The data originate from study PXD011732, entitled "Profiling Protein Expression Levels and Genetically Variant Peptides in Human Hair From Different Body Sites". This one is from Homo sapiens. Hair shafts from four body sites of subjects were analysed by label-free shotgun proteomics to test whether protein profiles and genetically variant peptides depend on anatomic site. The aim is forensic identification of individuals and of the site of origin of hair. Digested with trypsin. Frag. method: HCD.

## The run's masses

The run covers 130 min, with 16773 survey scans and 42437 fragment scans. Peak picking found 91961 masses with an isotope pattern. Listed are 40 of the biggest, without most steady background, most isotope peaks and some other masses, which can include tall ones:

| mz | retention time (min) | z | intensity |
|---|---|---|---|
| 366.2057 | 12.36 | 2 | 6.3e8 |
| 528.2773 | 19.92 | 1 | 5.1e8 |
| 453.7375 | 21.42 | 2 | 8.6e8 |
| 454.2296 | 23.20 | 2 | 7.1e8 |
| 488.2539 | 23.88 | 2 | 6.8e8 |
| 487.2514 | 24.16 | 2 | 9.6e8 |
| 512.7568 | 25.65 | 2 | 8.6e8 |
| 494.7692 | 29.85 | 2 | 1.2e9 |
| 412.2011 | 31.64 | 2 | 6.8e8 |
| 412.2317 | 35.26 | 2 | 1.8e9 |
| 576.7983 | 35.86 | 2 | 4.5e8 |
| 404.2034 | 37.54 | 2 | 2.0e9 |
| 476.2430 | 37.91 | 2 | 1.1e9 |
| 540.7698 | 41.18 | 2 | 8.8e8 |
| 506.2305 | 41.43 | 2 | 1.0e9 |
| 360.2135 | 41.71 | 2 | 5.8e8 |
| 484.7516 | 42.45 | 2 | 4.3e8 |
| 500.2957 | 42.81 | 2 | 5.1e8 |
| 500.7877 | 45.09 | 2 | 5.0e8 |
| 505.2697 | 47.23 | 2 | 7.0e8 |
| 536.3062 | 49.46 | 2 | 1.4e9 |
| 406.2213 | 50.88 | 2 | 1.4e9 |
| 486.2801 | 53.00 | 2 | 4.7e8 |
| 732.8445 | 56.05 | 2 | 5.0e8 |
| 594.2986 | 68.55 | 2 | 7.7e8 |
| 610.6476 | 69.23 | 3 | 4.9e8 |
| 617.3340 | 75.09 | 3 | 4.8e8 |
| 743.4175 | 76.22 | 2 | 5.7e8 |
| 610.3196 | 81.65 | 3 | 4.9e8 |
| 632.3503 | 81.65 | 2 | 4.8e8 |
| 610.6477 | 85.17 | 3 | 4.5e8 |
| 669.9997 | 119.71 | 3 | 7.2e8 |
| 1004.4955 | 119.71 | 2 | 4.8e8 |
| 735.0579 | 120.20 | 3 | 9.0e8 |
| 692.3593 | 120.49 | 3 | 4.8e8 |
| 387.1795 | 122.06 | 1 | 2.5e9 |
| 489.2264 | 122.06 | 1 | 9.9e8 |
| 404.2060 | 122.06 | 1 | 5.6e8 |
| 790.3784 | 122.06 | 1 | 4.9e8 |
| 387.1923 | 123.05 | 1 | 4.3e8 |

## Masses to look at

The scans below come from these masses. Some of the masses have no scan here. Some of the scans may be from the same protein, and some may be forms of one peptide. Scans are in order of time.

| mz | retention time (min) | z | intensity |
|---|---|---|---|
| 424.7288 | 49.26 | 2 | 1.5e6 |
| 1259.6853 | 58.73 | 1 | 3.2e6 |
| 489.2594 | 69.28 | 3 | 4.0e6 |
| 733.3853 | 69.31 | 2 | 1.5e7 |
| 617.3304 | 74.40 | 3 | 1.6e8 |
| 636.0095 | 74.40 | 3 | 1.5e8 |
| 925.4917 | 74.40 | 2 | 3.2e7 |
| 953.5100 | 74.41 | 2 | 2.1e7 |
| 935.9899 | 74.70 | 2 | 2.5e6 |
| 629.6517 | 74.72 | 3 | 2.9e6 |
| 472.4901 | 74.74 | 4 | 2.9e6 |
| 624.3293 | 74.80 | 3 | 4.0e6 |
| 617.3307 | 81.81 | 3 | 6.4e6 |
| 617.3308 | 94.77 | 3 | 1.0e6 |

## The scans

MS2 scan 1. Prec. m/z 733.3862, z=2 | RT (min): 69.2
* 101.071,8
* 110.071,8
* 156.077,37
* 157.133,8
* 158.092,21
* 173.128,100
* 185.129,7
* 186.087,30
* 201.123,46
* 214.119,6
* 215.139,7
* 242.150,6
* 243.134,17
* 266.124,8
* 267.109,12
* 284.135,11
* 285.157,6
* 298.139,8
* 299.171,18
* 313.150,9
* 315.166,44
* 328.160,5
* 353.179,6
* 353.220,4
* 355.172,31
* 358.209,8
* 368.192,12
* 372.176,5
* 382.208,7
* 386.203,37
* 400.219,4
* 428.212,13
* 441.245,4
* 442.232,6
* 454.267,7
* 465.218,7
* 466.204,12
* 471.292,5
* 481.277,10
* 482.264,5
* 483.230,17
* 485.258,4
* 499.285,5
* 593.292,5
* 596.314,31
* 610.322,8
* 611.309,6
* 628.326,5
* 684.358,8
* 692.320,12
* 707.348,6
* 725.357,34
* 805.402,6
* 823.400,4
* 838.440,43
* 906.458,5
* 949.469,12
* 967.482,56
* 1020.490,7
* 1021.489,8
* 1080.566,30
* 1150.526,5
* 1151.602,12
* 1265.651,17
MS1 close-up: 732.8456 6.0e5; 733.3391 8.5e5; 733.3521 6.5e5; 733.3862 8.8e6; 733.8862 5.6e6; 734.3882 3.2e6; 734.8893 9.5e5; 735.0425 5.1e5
Proposed sequence: TVNALEIELQAQH (prob. 99%)
Source protein: Keratin, type I cuticular Ha3-II (KRT33B, Q14525) (or a close relative)
Assignments: 101.071 (Imm-Q); 110.071 (Imm-H); 156.077 (y1); 157.133 (int AL-CO); 158.092 (int NA-CO); 173.128 (a2); 185.129 (int AL); 186.087 (int NA); 201.123 (b2); 214.119 (int VN); 215.139 (int LE-CO); 242.150 (int LQ); 243.134 (int LE); 266.124 (y2-H2O); 267.109 (y2-NH3); 284.135 (y2); 285.157 (int VNA); 298.139 (b3-NH3); 299.171 (int NAL); 315.166 (b3); 328.160 (int QAQ); 355.172 (y3); 358.209 (a4); 368.192 (b4-H2O); 372.176 (int EIE); 386.203 (b4); 428.212 (int NALE); 441.245 (int LQAQ); 442.232 (int ELQA); 465.218 (y4-H2O); 466.204 (y4-NH3); 471.292 (a5); 481.277 (b5-H2O); 482.264 (b5-NH3); 483.230 (y4); 485.258 (int LEIE); 499.285 (b5); 596.314 (y5); 610.322 (b6-H2O); 628.326 (b6); 707.348 (y6-H2O); 725.357 (y6); 838.440 (y7); 949.469 (y8-H2O); 967.482 (y8); 1080.566 (y9); 1151.602 (y10); 1265.651 (y11)

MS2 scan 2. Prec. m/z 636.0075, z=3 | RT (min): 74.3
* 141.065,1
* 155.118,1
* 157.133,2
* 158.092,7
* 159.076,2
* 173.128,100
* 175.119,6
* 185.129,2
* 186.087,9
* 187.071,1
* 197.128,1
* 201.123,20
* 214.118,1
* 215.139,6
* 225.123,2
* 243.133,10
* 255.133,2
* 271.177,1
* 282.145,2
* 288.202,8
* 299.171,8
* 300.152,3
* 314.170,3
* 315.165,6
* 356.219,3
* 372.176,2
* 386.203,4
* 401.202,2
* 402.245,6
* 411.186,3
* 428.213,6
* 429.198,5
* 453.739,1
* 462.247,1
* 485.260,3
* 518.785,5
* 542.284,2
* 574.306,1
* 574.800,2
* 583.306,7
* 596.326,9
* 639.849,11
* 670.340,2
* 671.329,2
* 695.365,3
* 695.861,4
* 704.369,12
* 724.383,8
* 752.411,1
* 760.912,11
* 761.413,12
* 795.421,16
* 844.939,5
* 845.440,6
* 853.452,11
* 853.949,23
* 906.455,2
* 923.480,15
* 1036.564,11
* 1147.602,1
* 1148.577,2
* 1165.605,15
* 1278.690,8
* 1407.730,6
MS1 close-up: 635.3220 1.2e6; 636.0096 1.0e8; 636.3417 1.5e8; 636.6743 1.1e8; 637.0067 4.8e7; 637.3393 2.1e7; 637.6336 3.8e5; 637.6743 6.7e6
Against scan 1, the neutral mass is about 440.24 Da heavier. Recurring here: that scan's b2, b3 and b4. Moved by the same mass: that scan's y1 to 596.326 (y4 here), y2 to 724.383 (y5 here), y3 to 795.421 (y6 here), y4 to 923.480 (y7 here), y5 to 1036.564 (y8 here).
Proposed sequence: TVNALEIELQAQH(cam)NLR (prob. 90%)
Source protein: Keratin, type I cuticular Ha3-II (KRT33B, Q14525) (or a close relative)
Assignments: 157.133 (int AL-CO); 158.092 (y1-NH3); 173.128 (a2); 175.119 (y1); 185.129 (int AL); 186.087 (int NA); 201.123 (b2); 214.118 (int VN); 215.139 (int LE-CO); 225.123 (int LE-H2O); 243.133 (int LE); 271.177 (y2-NH3); 288.202 (y2); 299.171 (int NAL); 314.170 (int ALE); 315.165 (b3); 356.219 (int LEI); 372.176 (int EIE); 386.203 (b4); 402.245 (y3); 428.213 (int NALE); 462.247 (y7++); 485.260 (int LEIE); 518.785 (y8++); 574.306 (y9-H2O++); 583.306 (y9++); 596.326 (y4); 639.849 (y10++); 695.365 (y11-H2O++); 695.861 (y11-NH3++); 704.369 (y11++); 724.383 (y5); 760.912 (y12++); 761.413 (y12++ 13C); 795.421 (y6); 844.939 (y14-NH3++); 845.440 (y14-NH3++ 13C); 853.452 (y14++); 853.949 (y14++ 13C); 906.455 (y7-NH3); 923.480 (y7); 1036.564 (y8); 1147.602 (y9-H2O); 1148.577 (y9-NH3); 1165.605 (y9); 1278.690 (y10); 1407.730 (y11)

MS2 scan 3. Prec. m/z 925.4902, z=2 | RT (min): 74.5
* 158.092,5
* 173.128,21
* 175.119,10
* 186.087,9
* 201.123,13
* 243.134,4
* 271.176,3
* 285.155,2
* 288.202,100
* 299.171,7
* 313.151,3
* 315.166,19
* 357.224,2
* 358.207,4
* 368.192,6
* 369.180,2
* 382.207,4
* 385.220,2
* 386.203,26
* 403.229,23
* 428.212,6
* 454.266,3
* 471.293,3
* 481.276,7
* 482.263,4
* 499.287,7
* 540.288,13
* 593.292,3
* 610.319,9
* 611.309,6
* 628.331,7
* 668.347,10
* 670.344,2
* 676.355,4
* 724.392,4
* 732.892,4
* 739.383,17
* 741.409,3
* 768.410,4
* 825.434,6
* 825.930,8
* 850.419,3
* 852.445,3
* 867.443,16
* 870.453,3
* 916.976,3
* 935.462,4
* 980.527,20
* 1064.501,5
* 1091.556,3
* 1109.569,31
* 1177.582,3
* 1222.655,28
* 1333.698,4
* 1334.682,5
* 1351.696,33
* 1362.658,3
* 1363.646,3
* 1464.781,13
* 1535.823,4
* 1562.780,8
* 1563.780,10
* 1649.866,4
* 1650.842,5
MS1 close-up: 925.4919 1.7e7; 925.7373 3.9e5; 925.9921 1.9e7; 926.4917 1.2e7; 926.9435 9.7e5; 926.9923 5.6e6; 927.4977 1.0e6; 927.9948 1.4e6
Against scan 2, this peptide measures about 56.03 Da lighter. The peaks in common include that scan's b2, b3, b4, y1 and y2. Moved by the same mass: that scan's y4 to 540.288, y5 to 668.347, y6 to 739.383, y7 to 867.443, y8 to 980.527.
Proposed sequence: TVNALEIELQAQHN(deam)LR (prob. 99%)
Source protein: Keratin, type I cuticular Ha3-II (KRT33B, Q14525) (or a close relative)
Assignments: 158.092 (y1-NH3); 173.128 (a2); 175.119 (y1); 186.087 (int NA); 201.123 (b2); 243.134 (int LE); 271.176 (y2-NH3); 285.155 (int VNA); 288.202 (y2); 299.171 (int NAL); 315.166 (b3); 358.207 (a4); 368.192 (b4-H2O); 369.180 (b4-NH3); 385.220 (y3-H2O); 386.203 (b4); 403.229 (y3); 428.212 (int NALE); 471.293 (a5); 481.276 (b5-H2O); 482.263 (b5-NH3); 499.287 (b5); 540.288 (y4); 610.319 (b6-H2O); 611.309 (b6-NH3); 628.331 (b6); 668.347 (y5); 676.355 (y11++); 732.892 (y12++); 739.383 (y6); 741.409 (b7); 768.410 (y13++); 825.434 (y14++); 825.930 (y14++ 13C); 850.419 (y7-NH3); 852.445 (b8-H2O); 867.443 (y7); 870.453 (b8); 916.976 (prec-NH3++); 980.527 (y8); 1091.556 (y9-H2O); 1109.569 (y9); 1222.655 (y10); 1351.696 (y11); 1464.781 (y12); 1535.823 (y13); 1562.780 (b14); 1563.780 (b14 13C); 1649.866 (y14)

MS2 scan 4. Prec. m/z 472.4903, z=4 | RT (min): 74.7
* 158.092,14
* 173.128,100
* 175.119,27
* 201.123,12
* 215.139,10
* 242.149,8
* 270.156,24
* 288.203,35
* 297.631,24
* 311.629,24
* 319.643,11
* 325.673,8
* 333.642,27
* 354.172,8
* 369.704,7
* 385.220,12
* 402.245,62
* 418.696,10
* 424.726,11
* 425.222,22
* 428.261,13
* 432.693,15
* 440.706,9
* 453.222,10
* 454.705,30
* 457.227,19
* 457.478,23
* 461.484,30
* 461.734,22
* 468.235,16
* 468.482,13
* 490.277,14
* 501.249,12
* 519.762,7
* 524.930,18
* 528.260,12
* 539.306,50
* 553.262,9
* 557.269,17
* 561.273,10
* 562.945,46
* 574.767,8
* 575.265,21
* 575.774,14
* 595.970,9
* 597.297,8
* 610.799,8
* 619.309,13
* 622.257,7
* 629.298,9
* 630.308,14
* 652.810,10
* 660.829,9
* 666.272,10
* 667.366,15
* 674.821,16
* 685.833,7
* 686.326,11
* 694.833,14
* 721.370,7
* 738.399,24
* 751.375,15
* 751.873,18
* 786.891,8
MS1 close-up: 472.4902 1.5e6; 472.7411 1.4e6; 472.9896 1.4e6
Relative to scan 2, the neutral mass is about 19.07 Da lighter. Recurring here: that scan's b2, y1, y2 and y3. Shifted by that mass, divided by the ion's charge: that scan's y11++ to 694.833, y12++ to 751.375.
Proposed sequence: TVNALEIELQAQHNLR and a calcium ion in place of two protons (+37.947 Da), position not fixed by the fragments (prob. 90%)
Source protein: Keratin, type I cuticular Ha3-II (KRT33B, Q14525) (or a close relative)
Assignments: 158.092 (y1-NH3); 173.128 (a2); 175.119 (y1); 201.123 (b2); 242.149 (int LQ); 270.156 (y4++); 288.203 (y2); 325.673 (y5-NH3++); 369.704 (y6++); 385.220 (y3-NH3); 402.245 (y3); 425.222 (y7-NH3++); 468.235 (prec-NH3++++); 468.482 (prec-NH3++++ 13C); 490.277 (y8++); 501.249 (y12+++); 524.930 (y13+++); 539.306 (y4); 562.945 (y14+++); 595.970 (y15+++); 666.272 (b6); 667.366 (y5); 685.833 (y11-H2O++); 694.833 (y11++); 721.370 (y6-NH3); 738.399 (y6); 751.375 (y12++); 751.873 (y12++ 13C); 786.891 (y13++)

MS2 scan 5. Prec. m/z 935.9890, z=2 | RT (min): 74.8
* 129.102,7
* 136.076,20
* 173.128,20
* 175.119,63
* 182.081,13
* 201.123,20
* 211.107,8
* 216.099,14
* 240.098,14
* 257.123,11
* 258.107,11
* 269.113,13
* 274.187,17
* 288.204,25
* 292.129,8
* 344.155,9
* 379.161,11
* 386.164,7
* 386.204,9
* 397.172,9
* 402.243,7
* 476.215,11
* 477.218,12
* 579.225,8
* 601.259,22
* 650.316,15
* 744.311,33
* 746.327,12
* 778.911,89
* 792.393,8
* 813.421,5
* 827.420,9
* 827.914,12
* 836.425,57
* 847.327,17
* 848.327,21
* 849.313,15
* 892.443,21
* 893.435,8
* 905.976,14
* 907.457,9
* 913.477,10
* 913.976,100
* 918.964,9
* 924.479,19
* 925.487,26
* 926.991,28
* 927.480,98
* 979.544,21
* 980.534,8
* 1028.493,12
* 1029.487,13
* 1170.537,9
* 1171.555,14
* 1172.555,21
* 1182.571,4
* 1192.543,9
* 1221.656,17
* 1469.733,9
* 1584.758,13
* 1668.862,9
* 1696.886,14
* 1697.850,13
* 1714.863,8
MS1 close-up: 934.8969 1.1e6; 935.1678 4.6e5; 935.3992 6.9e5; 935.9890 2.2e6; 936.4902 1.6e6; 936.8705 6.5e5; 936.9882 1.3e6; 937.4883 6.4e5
Relative to scan 2, the neutral mass is about 35.04 Da lighter. The peaks in common include that scan's b2, b4, y1, y2 and y3.
Proposed sequence: TVNALEIELQAQHNLR + a sodium ion in place of a proton (+21.982 Da) (site open) (prob. 90%)
Source protein: Keratin, type I cuticular Ha3-II (KRT33B, Q14525) (or a close relative)
Assignments: 173.128 (a2); 175.119 (y1); 201.123 (b2); 288.204 (y2); 386.204 (b4); 402.243 (y3); 650.316 (b6); 778.911 (y13++); 792.393 (b14++); 827.420 (y14-NH3++); 827.914 (y14-NH3++ 13C); 892.443 (b8); 926.991 (prec-H2O++); 927.480 (prec-NH3++); 979.544 (y8); 1221.656 (y10); 1469.733 (b13)

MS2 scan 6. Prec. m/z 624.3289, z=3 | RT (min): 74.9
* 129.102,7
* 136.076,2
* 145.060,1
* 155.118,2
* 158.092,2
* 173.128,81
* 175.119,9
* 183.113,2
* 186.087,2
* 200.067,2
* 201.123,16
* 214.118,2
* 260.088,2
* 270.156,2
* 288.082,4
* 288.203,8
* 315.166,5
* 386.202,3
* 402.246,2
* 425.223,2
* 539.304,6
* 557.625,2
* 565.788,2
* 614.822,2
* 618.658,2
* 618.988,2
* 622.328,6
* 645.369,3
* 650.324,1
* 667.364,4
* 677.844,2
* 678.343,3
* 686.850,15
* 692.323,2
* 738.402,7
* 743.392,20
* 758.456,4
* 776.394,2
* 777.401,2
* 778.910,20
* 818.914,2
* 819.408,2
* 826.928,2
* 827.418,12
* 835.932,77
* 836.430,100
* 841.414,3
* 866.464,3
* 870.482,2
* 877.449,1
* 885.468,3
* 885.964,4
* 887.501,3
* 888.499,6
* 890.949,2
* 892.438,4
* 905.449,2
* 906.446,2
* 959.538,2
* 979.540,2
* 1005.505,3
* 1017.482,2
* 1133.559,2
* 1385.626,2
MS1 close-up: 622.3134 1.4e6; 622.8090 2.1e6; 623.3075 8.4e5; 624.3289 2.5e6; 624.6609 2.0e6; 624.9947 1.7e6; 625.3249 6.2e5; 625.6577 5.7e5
The same neutral mass as scan 5, in a different charge state and at about the same time. A modification may sit on another residue here, which would move the fragments between the two sites. The peaks in common include that scan's b2, b4, b8, y1, y2, y3, y8 and y13++.
Proposed sequence: TVNALEIELQAQHNLR, carrying a sodium ion in place of a proton (+21.982 Da) at an undetermined site (prob. 90%)
Source protein: Keratin, type I cuticular Ha3-II (KRT33B, Q14525) (or a close relative)
Assignments: 158.092 (y1-NH3); 173.128 (a2); 175.119 (y1); 183.113 (b2-H2O); 186.087 (int NA); 201.123 (b2); 214.118 (int VN); 270.156 (y4++); 288.203 (y2); 315.166 (b3); 386.202 (b4); 402.246 (y3); 425.223 (y7-NH3++); 539.304 (y4); 557.625 (y14+++); 565.788 (y9++); 618.658 (prec-NH3+++); 618.988 (prec-NH3+++ 13C); 622.328 (y10++); 667.364 (y5); 677.844 (y11-H2O++); 678.343 (y11-NH3++); 686.850 (y11++); 738.402 (y6); 743.392 (y12++); 778.910 (y13++); 826.928 (y14-H2O++); 827.418 (y14-NH3++); 835.932 (y14++); 836.430 (y14++ 13C); 866.464 (y7); 885.468 (y15++); 885.964 (y15++ 13C); 892.438 (b8); 979.540 (y8)

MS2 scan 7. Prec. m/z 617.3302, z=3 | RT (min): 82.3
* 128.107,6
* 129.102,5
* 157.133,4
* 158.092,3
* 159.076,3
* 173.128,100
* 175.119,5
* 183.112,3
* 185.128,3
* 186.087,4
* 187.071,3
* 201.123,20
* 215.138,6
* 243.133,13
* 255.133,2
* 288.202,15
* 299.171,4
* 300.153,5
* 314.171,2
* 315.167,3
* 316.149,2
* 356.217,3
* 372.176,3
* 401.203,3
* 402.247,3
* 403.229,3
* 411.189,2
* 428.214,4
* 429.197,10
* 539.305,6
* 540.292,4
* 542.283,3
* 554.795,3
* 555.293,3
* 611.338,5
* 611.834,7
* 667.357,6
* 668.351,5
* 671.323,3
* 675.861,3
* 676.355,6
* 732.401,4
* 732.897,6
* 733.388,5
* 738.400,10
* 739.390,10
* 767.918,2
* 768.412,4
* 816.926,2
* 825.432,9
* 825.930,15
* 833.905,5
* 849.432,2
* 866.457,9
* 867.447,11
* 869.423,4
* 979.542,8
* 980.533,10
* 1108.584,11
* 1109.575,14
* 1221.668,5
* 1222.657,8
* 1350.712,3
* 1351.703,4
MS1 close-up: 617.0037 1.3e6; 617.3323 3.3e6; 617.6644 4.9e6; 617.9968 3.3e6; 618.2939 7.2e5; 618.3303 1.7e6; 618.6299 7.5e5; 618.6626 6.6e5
The same neutral mass as scan 3, in a different charge state, but 8 min later. The peaks in common include scan 3's y8, y9, y10, y11, y11++, y12++, y13++ and y14++.
Proposed sequence: TVNALEIELQAQHN(deam)LR (prob. 60%); else TVNALEIELQAQ(deam)HNLR (prob. 25%); else TVNALEIELQ(deam)AQHNLR (prob. 10%)
The fragments leave the site open.
Source protein: Keratin, type I cuticular Ha3-II (KRT33B, Q14525) (or a close relative)
Assignments for the leading candidate: 157.133 (int AL-CO); 158.092 (y1-NH3); 173.128 (a2); 175.119 (y1); 183.112 (b2-H2O); 185.128 (int AL); 186.087 (int NA); 201.123 (b2); 215.138 (int LE-CO); 243.133 (int LE); 288.202 (y2); 299.171 (int NAL); 314.171 (int ALE); 315.167 (b3); 356.217 (int LEI); 372.176 (int EIE); 403.229 (y3); 428.214 (int NALE); 540.292 (y4); 555.293 (y9++); 611.338 (prec-H2O+++); 611.834 (y10++); 667.357 (y11-H2O++); 668.351 (y5); 676.355 (y11++); 732.897 (y12++); 739.390 (y6); 768.412 (y13++); 816.926 (y14-NH3++); 825.432 (y14++); 825.930 (y14++ 13C); 866.457 (y15-NH3++); 867.447 (y7); 980.533 (y8); 1109.575 (y9); 1222.657 (y10); 1351.703 (y11)

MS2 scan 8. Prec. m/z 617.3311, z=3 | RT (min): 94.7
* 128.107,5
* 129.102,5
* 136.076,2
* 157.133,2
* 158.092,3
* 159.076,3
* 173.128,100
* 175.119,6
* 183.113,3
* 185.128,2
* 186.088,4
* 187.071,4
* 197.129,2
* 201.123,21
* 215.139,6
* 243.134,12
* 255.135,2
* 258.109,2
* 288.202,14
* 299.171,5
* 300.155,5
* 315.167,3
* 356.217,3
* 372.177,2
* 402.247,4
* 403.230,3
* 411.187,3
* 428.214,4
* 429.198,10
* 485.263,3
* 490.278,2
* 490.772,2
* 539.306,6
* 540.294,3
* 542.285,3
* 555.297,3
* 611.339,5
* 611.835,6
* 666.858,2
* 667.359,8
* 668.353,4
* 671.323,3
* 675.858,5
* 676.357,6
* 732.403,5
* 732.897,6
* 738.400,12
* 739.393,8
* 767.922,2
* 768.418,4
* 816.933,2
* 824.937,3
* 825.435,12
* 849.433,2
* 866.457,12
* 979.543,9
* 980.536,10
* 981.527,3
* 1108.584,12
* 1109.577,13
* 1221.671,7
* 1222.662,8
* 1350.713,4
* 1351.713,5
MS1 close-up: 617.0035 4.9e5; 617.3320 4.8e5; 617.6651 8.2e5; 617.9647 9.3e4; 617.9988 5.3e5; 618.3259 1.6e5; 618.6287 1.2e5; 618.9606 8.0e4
The same neutral mass as scan 3, in a different charge state, but 20 min later. Shared peaks include scan 3's y8, y9, y10, y11, y11++, y12++, y13++ and y14++.
Proposed sequence: TVNALEIELQAQHN(deam)LR (prob. 55%); else TVNALEIELQAQ(deam)HNLR (prob. 10%); else TVNALEIELQ(deam)AQHNLR (prob. 10%)
The fragments leave the site open.
Source protein: Keratin, type I cuticular Ha3-II (KRT33B, Q14525) (or a close relative), if the peptide is right
Assignments for the leading candidate: 157.133 (int AL-CO); 158.092 (y1-NH3); 173.128 (a2); 175.119 (y1); 183.113 (b2-H2O); 185.128 (int AL); 186.088 (int NA); 201.123 (b2); 215.139 (int LE-CO); 243.134 (int LE); 288.202 (y2); 299.171 (int NAL); 315.167 (b3); 356.217 (int LEI); 372.177 (int EIE); 403.230 (y3); 428.214 (int NALE); 485.263 (int LEIE); 490.772 (y8++); 540.294 (y4); 555.297 (y9++); 611.339 (prec-H2O+++); 611.835 (y10++); 667.359 (y11-H2O++); 668.353 (y5); 676.357 (y11++); 732.897 (y12++); 739.393 (y6); 768.418 (y13++); 816.933 (y14-NH3++); 825.435 (y14++); 866.457 (y15-NH3++); 980.536 (y8); 1109.577 (y9); 1222.662 (y10); 1351.713 (y11)

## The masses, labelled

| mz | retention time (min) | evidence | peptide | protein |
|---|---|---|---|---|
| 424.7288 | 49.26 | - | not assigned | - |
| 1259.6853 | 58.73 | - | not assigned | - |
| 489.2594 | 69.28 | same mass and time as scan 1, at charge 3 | TVNALEIELQAQH | KRT33B (or a close relative) |
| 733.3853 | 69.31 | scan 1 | TVNALEIELQAQH | KRT33B (or a close relative) |
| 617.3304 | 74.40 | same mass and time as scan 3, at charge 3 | TVNALEIELQAQHN(deam)LR | KRT33B (or a close relative) |
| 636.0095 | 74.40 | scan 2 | TVNALEIELQAQH(cam)NLR | KRT33B (or a close relative) |
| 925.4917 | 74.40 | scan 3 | TVNALEIELQAQHN(deam)LR | KRT33B (or a close relative) |
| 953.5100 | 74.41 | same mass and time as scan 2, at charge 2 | TVNALEIELQAQH(cam)NLR | KRT33B (or a close relative) |
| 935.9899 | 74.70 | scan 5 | TVNALEIELQAQHNLR plus a sodium ion in place of a proton (+21.982 Da), site not determined | KRT33B (or a close relative) |
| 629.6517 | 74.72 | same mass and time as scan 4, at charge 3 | TVNALEIELQAQHNLR with a calcium ion in place of two protons (+37.947 Da) (unlocalised) | KRT33B (or a close relative) |
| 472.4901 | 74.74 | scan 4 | TVNALEIELQAQHNLR plus a calcium ion in place of two protons (+37.947 Da), site not determined | KRT33B (or a close relative) |
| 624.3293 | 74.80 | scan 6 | TVNALEIELQAQHNLR with a sodium ion in place of a proton (+21.982 Da); the site is not settled | KRT33B (or a close relative) |
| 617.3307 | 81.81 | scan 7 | TVNALEIELQAQHN(deam)LR (site uncertain) | KRT33B (or a close relative) |
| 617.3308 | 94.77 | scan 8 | TVNALEIELQAQHN(deam)LR (uncertain) | KRT33B (or a close relative), if the peptide is right |

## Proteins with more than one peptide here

- Scans 1, 2, 3, 4, 5, 6 and 7: 2 peptides of Keratin, type I cuticular Ha3-II (KRT33B, Q14525). These scans cover residues 278-293 of its 404 residues. Each could also come from a close relative. Scan 8 may belong here too.